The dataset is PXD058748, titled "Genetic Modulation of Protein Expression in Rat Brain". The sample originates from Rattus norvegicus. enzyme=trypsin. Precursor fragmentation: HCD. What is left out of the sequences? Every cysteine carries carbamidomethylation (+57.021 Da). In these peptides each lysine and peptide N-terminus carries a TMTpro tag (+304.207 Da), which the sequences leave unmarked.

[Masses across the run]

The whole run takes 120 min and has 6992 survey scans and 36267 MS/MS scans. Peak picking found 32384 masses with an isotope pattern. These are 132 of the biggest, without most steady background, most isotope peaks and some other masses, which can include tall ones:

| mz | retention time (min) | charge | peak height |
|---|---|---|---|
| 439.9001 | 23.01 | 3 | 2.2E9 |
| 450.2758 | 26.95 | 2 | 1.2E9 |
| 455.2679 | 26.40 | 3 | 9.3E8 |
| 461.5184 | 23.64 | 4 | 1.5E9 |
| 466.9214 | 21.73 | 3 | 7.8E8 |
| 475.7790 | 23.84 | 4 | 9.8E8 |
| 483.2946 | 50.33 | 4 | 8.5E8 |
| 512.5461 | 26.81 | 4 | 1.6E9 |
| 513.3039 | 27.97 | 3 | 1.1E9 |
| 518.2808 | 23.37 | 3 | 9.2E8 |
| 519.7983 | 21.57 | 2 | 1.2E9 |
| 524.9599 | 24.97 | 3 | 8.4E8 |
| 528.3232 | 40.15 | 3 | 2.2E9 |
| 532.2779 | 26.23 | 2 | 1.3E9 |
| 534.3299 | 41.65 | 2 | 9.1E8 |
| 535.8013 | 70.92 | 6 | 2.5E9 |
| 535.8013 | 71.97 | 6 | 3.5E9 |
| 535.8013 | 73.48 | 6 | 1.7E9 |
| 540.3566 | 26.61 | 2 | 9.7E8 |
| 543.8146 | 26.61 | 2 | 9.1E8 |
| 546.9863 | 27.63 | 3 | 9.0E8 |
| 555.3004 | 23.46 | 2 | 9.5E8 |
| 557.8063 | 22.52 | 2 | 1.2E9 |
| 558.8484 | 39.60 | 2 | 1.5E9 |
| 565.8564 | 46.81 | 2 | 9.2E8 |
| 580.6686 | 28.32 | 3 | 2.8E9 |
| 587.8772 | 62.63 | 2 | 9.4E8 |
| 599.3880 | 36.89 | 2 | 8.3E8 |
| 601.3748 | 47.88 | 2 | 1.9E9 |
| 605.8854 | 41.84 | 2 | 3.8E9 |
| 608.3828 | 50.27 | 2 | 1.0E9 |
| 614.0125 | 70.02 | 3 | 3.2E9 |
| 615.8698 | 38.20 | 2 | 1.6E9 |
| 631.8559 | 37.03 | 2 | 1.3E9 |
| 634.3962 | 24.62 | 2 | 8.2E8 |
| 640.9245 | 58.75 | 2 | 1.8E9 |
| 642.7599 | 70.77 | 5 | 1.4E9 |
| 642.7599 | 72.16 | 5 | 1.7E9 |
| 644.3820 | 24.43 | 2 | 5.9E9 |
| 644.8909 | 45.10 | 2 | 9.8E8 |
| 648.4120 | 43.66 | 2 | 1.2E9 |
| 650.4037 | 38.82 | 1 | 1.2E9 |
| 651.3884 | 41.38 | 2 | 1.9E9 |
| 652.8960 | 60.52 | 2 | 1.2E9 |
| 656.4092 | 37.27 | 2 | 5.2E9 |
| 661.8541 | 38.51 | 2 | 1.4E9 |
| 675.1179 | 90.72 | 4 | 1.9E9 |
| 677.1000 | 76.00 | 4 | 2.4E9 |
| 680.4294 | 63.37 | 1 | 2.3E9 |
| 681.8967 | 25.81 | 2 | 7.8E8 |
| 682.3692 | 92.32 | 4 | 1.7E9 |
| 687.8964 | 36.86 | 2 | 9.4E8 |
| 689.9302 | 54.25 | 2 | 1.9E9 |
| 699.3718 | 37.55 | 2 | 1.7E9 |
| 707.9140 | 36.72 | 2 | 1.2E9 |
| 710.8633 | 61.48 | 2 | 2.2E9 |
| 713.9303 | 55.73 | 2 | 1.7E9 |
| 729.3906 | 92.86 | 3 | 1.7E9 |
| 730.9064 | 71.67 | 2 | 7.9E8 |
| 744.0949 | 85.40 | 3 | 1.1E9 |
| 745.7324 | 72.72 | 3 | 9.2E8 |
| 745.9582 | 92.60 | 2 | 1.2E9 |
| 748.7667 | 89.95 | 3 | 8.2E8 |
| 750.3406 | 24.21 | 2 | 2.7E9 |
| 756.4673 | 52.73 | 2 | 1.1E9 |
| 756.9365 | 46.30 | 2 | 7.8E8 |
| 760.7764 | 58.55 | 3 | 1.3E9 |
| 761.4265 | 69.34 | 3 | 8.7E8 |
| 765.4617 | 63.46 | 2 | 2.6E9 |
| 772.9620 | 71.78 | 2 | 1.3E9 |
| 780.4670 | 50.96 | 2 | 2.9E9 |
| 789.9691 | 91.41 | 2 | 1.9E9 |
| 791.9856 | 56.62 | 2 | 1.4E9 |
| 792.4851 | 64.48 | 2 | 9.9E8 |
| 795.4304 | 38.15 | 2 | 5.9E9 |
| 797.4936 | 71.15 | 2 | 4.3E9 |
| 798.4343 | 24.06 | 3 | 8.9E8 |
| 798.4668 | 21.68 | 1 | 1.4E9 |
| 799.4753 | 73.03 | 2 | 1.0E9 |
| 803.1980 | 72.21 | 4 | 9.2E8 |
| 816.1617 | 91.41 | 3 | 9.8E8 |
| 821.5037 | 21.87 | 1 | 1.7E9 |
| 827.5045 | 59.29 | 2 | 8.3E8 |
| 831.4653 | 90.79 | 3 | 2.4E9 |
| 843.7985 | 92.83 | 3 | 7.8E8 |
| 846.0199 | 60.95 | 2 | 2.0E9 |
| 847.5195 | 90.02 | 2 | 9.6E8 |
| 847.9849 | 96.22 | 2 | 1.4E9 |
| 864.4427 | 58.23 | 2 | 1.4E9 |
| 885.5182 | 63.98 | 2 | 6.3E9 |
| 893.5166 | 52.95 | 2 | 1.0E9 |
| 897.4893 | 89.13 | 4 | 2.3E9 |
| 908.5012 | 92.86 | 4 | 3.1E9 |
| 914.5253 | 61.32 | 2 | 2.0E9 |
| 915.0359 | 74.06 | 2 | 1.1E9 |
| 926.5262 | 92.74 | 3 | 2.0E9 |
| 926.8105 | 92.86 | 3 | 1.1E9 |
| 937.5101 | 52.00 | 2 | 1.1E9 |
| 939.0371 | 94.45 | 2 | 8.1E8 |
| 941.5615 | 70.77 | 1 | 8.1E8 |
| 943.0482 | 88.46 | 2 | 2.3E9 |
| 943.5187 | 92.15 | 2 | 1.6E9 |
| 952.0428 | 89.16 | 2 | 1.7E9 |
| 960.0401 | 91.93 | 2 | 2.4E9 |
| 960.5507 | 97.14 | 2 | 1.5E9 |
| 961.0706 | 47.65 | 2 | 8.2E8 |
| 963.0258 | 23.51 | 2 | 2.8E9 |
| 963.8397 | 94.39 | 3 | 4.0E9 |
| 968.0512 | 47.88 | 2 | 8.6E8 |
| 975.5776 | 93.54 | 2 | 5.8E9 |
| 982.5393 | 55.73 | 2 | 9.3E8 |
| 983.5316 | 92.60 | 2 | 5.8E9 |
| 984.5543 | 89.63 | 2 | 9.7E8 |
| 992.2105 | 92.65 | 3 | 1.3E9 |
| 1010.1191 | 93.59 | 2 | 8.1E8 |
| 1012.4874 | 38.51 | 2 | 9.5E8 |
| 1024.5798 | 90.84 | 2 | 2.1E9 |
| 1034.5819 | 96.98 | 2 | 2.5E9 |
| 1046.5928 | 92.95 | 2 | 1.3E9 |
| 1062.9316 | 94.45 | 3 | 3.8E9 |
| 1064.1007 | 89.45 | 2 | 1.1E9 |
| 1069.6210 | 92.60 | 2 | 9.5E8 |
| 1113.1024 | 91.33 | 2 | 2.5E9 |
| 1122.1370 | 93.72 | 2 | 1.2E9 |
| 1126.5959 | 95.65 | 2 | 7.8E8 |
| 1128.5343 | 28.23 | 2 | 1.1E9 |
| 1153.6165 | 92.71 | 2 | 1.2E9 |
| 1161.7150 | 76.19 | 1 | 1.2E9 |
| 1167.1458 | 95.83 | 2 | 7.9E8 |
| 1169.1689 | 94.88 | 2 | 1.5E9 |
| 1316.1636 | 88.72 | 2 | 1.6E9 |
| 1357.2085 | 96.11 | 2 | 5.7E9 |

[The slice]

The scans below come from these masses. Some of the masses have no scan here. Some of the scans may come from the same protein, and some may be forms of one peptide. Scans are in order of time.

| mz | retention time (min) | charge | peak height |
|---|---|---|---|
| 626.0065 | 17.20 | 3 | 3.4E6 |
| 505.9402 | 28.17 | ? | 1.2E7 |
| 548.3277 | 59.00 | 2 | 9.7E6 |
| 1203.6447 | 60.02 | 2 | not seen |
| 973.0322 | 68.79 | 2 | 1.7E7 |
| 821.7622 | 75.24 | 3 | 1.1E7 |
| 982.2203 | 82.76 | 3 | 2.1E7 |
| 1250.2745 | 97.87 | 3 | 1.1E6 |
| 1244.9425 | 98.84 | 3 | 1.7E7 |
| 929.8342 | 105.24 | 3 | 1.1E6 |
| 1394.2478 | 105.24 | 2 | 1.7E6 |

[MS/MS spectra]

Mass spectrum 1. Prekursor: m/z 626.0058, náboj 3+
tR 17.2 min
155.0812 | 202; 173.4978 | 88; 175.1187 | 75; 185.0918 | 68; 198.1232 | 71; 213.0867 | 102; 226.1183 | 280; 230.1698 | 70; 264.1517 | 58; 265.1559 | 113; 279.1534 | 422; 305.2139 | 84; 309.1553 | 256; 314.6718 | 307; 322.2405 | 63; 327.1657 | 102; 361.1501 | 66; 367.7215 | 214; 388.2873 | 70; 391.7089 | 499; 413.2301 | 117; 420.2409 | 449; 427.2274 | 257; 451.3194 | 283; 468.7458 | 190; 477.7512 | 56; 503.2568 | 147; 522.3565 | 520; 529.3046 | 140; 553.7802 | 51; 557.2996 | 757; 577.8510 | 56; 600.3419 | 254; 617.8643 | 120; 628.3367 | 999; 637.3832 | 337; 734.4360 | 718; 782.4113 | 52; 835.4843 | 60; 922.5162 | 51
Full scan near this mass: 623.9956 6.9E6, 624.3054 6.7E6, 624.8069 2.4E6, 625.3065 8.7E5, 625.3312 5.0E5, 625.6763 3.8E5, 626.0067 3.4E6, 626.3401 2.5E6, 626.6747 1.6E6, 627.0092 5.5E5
Best hit: DHAPGATSTPDAK
ID confidence: 0.99
Protein: GPRIN family member 3 (Gprin3, A0ABK0LZG4)
Peak labels: 155.08 is internal PG, 185.09 is internal PD-28, 213.09 is internal PD, 226.12 is internal APG, 279.15 is b2^2+, 305.21 is intact tag, 314.67 is b3^2+, 327.17 is internal PGAT, 367.72 is y4^2+, 391.71 is b5^2+, 420.24 is b1, 427.23 is b6^2+, 451.32 is y1, 468.75 is b7-18^2+, 477.75 is b7^2+, 522.36 is y2, 529.30 is a2, 557.30 is b2, 600.34 is a3, 628.34 is b3, 637.38 is y3, 734.44 is y4, 782.41 is b5, 835.48 is y5, 922.52 is y6

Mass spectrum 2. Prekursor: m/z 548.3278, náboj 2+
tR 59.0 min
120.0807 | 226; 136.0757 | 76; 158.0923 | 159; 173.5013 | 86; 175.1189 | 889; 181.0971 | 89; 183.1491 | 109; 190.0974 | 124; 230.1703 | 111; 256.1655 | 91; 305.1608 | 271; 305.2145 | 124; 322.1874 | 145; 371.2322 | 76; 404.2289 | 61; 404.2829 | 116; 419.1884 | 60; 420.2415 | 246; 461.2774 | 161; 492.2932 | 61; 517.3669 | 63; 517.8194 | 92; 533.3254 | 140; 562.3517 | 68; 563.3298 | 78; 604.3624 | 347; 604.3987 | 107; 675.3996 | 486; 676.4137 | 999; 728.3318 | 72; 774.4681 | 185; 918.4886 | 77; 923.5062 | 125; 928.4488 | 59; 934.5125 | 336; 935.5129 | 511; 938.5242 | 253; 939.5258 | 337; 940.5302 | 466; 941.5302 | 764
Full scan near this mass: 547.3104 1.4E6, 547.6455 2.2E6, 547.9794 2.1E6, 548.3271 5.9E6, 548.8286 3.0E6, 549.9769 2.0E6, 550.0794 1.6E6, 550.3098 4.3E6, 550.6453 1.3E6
Best hit: DIAAVFR
ID confidence: 0.99
Protein: Large ribosomal subunit protein uL10m (Mrpl10, P0C2C4)
Peak labels: 120.08 is imm. F, 158.09 is y1-17, 175.12 is y1, 256.17 is internal IAA, 305.16 is y2-17, 305.21 is intact tag, 322.19 is y2, 404.23 is y3-17, 420.24 is b1, 492.29 is y4, 533.33 is b2, 563.33 is y5, 604.36 is b3, 675.40 is b4, 676.41 is y6, 774.47 is b5

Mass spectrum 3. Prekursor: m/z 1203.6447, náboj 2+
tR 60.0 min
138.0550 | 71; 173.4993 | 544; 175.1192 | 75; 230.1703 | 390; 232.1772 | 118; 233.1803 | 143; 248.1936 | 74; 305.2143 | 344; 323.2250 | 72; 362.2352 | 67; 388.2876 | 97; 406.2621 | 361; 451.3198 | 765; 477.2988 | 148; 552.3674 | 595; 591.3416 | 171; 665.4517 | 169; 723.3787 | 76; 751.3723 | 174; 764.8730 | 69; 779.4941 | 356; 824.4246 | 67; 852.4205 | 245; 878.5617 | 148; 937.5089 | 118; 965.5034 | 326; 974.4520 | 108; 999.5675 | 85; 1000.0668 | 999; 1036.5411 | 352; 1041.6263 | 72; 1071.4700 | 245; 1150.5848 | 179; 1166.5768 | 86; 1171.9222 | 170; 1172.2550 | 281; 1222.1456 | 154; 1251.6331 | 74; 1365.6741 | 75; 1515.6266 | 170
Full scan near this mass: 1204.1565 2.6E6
Best hit: TANCTLANTNYVNITK
ID confidence: 0.99
Protein: Potassium voltage-gated channel subfamily A member 2 (Kcna2, P63142)
Peak labels: 305.21 is intact tag, 406.26 is b1, 451.32 is y1, 477.30 is b2, 552.37 is y2, 591.34 is b3, 665.45 is y3, 723.38 is a4, 751.37 is b4, 779.49 is y4, 824.42 is a5, 852.42 is b5, 878.56 is y5, 937.51 is a6, 965.50 is b6, 1036.54 is b7, 1041.63 is y6, 1150.58 is b8, 1251.63 is b9, 1365.67 is b10

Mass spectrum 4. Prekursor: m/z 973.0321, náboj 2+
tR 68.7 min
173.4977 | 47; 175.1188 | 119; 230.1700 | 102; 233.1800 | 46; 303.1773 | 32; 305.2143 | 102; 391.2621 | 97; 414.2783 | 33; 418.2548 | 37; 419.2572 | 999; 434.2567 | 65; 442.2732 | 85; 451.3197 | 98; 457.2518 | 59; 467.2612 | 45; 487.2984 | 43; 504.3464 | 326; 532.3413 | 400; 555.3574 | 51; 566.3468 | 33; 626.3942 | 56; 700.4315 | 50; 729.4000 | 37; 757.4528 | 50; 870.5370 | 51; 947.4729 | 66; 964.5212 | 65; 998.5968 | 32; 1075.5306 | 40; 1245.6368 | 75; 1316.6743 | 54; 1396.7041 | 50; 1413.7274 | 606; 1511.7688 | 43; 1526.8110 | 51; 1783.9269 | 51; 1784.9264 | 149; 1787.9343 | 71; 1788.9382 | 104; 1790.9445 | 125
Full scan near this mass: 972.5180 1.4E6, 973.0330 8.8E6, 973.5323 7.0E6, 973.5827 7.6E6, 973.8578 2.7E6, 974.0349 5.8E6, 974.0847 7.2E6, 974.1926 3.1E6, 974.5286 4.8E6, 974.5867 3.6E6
Best hit: NIPAGLQSMNQALQR
ID confidence: 0.99
Protein: Rab-like protein 6 (Rabl6, A6JT87)
Peak labels: 175.12 is y1, 303.18 is y2, 305.21 is intact tag, 391.26 is a1, 419.26 is b1, 467.26 is internal PAGLQ, 487.30 is y4, 504.35 is a2, 532.34 is b2, 700.43 is b4, 729.40 is y6, 757.45 is b5, 870.54 is b6, 947.47 is y8, 964.52 is p-17^2+, 998.60 is b7, 1075.53 is y9, 1245.64 is y11, 1316.67 is y12, 1396.70 is y13-17, 1413.73 is y13, 1526.81 is y14

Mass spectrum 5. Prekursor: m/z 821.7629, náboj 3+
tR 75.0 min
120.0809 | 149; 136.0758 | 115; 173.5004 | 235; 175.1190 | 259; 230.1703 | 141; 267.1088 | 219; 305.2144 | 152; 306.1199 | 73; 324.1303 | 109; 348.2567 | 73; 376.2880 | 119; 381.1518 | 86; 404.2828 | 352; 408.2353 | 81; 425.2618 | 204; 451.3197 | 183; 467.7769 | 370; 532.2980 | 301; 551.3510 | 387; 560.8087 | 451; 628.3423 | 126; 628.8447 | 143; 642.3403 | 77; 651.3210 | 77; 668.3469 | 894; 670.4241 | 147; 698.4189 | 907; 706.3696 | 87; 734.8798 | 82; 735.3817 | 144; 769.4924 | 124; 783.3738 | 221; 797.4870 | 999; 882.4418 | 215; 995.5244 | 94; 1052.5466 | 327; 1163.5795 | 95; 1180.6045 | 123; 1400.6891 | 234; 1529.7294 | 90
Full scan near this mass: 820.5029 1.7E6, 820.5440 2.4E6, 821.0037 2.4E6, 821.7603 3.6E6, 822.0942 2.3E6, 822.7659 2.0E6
Best hit: VFFVHEGYQGLVDGGEHIR
ID confidence: 0.99
Protein: ATP-dependent 6-phosphofructokinase (Pfkm, A0A0G2KBC7)
Peak labels: 120.08 is imm. F, 136.08 is imm. Y, 175.12 is y1, 267.11 is internal HE, 305.21 is intact tag, 306.12 is internal HEG-18, 324.13 is internal HEG, 376.29 is a1, 381.15 is internal GGEH, 404.28 is b1, 408.24 is y3-17, 425.26 is y3, 467.78 is b5^2+, 532.30 is b6^2+, 551.35 is b2, 560.81 is b7^2+, 642.34 is b8^2+, 651.32 is y6-17, 668.35 is y6, 670.42 is a3, 698.42 is b3, 706.37 is b9^2+, 734.88 is b10^2+, 735.38 is b10^2+ iso1, 769.49 is a4, 783.37 is y7, 797.49 is b4, 882.44 is y8, 995.52 is y9, 1052.55 is y10, 1163.58 is y11-17, 1180.60 is y11, 1400.69 is y13, 1529.73 is y14

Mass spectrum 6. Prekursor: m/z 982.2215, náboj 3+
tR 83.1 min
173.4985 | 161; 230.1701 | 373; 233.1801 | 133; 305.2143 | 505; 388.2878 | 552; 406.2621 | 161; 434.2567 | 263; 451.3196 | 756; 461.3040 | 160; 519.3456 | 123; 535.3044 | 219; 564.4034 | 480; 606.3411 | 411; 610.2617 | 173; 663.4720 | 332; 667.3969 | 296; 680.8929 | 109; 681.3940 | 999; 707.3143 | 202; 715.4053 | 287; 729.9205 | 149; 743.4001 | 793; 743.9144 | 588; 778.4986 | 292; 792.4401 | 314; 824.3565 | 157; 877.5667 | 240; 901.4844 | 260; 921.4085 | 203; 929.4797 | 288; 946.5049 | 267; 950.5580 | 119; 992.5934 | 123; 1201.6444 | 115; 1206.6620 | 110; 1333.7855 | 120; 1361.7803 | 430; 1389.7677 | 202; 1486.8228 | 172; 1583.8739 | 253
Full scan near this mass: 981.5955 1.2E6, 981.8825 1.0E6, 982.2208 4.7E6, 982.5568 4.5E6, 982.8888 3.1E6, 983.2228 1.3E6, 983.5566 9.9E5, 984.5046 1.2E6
Best hit: ETAHWKPPPWNDVDVLK
ID confidence: 0.99
Protein: NADH dehydrogenase [ubiquinone] iron-sulfur protein 2, mitochondrial (Ndufs2, Q641Y2)
Peak labels: 305.21 is intact tag, 406.26 is a1, 434.26 is b1, 451.32 is y1, 535.30 is b2, 564.40 is y2, 606.34 is b3, 610.26 is internal PPWND, 663.47 is y3, 681.39 is b6^2+, 707.31 is internal PPPWND, 715.41 is a4, 729.92 is b7^2+, 743.40 is b4, 743.91 is y10^2+, 778.50 is y4, 792.44 is y11^2+, 877.57 is y5, 901.48 is a5, 929.48 is b5, 992.59 is y6, 1333.79 is a6, 1361.78 is b6, 1389.77 is y9, 1486.82 is y10, 1583.87 is y11

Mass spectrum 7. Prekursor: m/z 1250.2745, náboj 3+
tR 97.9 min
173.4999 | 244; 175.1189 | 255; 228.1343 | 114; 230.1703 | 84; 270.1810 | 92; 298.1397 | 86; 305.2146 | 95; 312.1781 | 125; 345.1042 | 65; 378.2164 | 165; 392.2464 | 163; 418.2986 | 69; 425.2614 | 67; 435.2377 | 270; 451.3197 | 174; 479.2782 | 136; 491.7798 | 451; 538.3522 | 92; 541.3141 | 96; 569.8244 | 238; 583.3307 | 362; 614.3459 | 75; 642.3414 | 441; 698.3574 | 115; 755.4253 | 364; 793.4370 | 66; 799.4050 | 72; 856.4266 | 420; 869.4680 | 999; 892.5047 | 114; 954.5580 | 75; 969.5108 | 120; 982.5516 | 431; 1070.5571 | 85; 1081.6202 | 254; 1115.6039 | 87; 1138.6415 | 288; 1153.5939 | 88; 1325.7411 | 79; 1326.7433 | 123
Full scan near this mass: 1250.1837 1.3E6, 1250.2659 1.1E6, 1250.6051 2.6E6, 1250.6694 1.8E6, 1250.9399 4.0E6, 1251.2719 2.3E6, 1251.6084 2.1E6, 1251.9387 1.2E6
Best hit: SSYLNIVGLVGSIDNDFCGTDM(ox)TIGTDSALHR
ID confidence: 0.99
Protein: ATP-dependent 6-phosphofructokinase (Pfkm, A0A0G2KBC7)
Peak labels: 175.12 is y1, 228.13 is internal LN, 270.18 is internal IVG, 305.21 is intact tag, 312.18 is y2, 345.10 is internal DND, 392.25 is b1, 425.26 is y3, 479.28 is b2, 583.33 is y5, 614.35 is a3, 642.34 is b3, 698.36 is y6, 755.43 is b4, 799.41 is y7, 856.43 is y8, 869.47 is b5, 954.56 is a6, 969.51 is y9, 982.55 is b6, 1070.56 is y10, 1081.62 is b7, 1138.64 is b8, 1153.59 is y11-64

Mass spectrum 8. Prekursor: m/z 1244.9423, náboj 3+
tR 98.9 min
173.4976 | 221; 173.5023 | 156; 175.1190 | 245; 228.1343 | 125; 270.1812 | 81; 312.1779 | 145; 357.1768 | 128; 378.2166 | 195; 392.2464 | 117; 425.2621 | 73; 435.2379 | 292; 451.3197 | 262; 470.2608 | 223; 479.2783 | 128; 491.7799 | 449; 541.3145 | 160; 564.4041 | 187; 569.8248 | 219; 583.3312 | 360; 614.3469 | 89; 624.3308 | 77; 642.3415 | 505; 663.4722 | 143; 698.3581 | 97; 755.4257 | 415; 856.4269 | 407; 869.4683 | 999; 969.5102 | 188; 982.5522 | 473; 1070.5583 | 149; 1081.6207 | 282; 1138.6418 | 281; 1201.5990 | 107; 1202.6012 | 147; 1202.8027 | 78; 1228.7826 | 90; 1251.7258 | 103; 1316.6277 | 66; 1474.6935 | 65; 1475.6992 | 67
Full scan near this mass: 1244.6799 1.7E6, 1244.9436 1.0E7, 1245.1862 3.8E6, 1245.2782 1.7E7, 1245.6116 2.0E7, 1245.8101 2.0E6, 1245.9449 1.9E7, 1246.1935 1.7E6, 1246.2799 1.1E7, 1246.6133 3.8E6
Against scan 7, the neutral mass is about 16.00 Da lighter. Recurring here: that scan's y1, y2, y3, y5, y6, y8, y9 and y10.
Best hit: SSYLNIVGLVGSIDNDFCGTDMTIGTDSALHR
ID confidence: 0.99
Protein: ATP-dependent 6-phosphofructokinase (Pfkm, A0A0G2KBC7)
Peak labels: 175.12 is y1, 228.13 is internal LN, 270.18 is internal IVG, 312.18 is y2, 392.25 is b1, 425.26 is y3, 479.28 is b2, 583.33 is y5, 614.35 is a3, 624.33 is b3-18, 642.34 is b3, 698.36 is y6, 755.43 is b4, 856.43 is y8, 869.47 is b5, 969.51 is y9, 982.55 is b6, 1070.56 is y10, 1081.62 is b7, 1138.64 is b8, 1201.60 is y11, 1202.60 is y11 iso1, 1251.73 is b9, 1316.63 is y12, 1474.69 is y14, 1475.70 is y14 iso1

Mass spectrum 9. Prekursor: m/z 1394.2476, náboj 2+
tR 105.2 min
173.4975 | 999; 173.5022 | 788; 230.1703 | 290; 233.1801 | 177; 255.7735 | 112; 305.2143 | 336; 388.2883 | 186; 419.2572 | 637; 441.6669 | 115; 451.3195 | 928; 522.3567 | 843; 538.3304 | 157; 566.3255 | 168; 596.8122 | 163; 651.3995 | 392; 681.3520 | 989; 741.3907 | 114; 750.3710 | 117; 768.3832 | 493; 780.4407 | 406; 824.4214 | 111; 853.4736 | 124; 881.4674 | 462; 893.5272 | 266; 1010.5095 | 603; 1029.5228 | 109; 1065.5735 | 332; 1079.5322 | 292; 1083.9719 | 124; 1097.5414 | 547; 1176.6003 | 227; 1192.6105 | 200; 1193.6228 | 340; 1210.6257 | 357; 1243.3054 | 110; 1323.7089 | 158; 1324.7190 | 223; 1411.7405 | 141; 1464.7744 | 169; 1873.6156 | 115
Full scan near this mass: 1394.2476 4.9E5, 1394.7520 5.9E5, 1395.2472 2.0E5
Best hit: NFDSLESLISAIQGDIEEAK
ID confidence: 0.99
Protein: Riboflavin kinase (Rfk, F7FDV5)
Peak labels: 305.21 is intact tag, 419.26 is b1, 451.32 is y1, 522.36 is y2, 538.33 is a2, 566.33 is b2, 651.40 is y3, 681.35 is b3, 750.37 is b4-18, 768.38 is b4, 780.44 is y4, 853.47 is a5, 881.47 is b5, 893.53 is y5, 1010.51 is b6, 1065.57 is y7, 1079.53 is b7-18, 1097.54 is b7, 1176.60 is y8-17, 1192.61 is b8-18, 1193.62 is y8, 1210.63 is b8, 1323.71 is b9, 1324.72 is b9 iso1, 1464.77 is y11

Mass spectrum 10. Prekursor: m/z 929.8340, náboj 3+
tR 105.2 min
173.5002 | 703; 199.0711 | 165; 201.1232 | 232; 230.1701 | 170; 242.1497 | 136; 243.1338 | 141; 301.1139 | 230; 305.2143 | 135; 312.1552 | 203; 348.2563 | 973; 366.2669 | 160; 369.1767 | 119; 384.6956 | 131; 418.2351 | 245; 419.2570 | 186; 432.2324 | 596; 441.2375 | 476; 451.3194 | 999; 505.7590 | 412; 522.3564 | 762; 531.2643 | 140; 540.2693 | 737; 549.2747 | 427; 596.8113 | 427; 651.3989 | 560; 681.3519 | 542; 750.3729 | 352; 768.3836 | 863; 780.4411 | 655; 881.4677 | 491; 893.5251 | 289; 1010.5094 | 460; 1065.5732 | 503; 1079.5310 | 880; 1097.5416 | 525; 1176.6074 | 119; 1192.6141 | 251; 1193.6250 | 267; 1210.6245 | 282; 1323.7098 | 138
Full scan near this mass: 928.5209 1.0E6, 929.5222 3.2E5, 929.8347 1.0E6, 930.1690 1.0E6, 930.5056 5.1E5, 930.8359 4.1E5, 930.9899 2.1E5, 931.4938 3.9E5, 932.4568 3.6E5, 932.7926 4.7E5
Same neutral mass as scan 9, in a different charge state and at about the same time. The peaks in common include that scan's b9, y1, y2, y3, y4, y5, y7 and y8.
Best hit: NFDSLESLISAIQGDIEEAK
ID confidence: 0.99
Protein: Riboflavin kinase (Rfk, F7FDV5)
Peak labels: 201.12 is internal SL, 242.15 is internal IQ, 243.13 is internal LE, 301.11 is internal QGD, 305.21 is intact tag, 419.26 is b1, 451.32 is y1, 522.36 is y2, 651.40 is y3, 681.35 is b3, 750.37 is b4-18, 768.38 is b4, 780.44 is y4, 881.47 is b5, 893.53 is y5, 1010.51 is b6, 1065.57 is y7, 1079.53 is b7-18, 1097.54 is b7, 1176.61 is y8-17, 1192.61 is b8-18, 1193.63 is y8, 1210.62 is b8, 1323.71 is b9

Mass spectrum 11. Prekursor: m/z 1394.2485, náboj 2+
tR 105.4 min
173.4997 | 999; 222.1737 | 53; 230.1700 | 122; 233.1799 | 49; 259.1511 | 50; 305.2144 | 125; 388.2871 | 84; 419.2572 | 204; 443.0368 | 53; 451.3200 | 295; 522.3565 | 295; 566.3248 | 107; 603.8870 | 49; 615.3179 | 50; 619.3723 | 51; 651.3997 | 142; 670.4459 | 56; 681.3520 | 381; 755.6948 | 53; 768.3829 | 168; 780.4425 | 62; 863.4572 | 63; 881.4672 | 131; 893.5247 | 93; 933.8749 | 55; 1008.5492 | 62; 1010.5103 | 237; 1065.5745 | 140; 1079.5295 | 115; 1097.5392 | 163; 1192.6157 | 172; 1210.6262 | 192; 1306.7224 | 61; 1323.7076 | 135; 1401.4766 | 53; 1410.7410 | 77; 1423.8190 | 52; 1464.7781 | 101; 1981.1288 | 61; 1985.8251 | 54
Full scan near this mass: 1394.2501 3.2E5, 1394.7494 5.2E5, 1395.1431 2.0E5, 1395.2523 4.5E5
The same precursor as scan 9 and at about the same time. Recurring here: scan 9's b9, y1, y2, y3, y4, y5, y7 and y11.
Best hit: NFDSLESLISAIQGDIEEAK
ID confidence: 0.99
Protein: Riboflavin kinase (Rfk, F7FDV5)
Peak labels: 305.21 is intact tag, 419.26 is b1, 451.32 is y1, 522.36 is y2, 566.32 is b2, 651.40 is y3, 681.35 is b3, 768.38 is b4, 780.44 is y4, 863.46 is b5-18, 881.47 is b5, 893.52 is y5, 1008.55 is y6, 1010.51 is b6, 1065.57 is y7, 1079.53 is b7-18, 1097.54 is b7, 1192.62 is b8-18, 1210.63 is b8, 1306.72 is y9, 1323.71 is b9, 1410.74 is b10, 1464.78 is y11

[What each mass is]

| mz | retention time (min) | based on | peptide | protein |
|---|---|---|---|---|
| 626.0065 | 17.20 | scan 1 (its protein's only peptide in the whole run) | DHAPGATSTPDAK | Gprin3 (rests on one peptide) |
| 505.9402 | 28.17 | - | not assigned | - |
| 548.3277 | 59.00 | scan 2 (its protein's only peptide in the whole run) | DIAAVFR | Mrpl10 (rests on one peptide) |
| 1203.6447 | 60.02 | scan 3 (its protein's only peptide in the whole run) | TANCTLANTNYVNITK | Kcna2 (rests on one peptide) |
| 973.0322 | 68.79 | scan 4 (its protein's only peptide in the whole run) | NIPAGLQSMNQALQR | Rabl6 (rests on one peptide) |
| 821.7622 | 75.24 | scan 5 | VFFVHEGYQGLVDGGEHIR | Pfkm |
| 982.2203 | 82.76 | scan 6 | ETAHWKPPPWNDVDVLK | Ndufs2 |
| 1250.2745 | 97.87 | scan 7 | SSYLNIVGLVGSIDNDFCGTDM(ox)TIGTDSALHR | Pfkm |
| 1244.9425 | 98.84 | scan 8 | SSYLNIVGLVGSIDNDFCGTDMTIGTDSALHR | Pfkm |
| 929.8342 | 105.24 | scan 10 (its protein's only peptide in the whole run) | NFDSLESLISAIQGDIEEAK | Rfk (rests on one peptide) |
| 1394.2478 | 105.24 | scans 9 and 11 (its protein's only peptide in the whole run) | NFDSLESLISAIQGDIEEAK | Rfk (rests on one peptide) |

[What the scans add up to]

- Scans 5, 7 and 8: 2 peptides of ATP-dependent 6-phosphofructokinase (Pfkm, A0A0G2KBC7). These scans cover residues 119-137 and 224-255 of its 851 residues.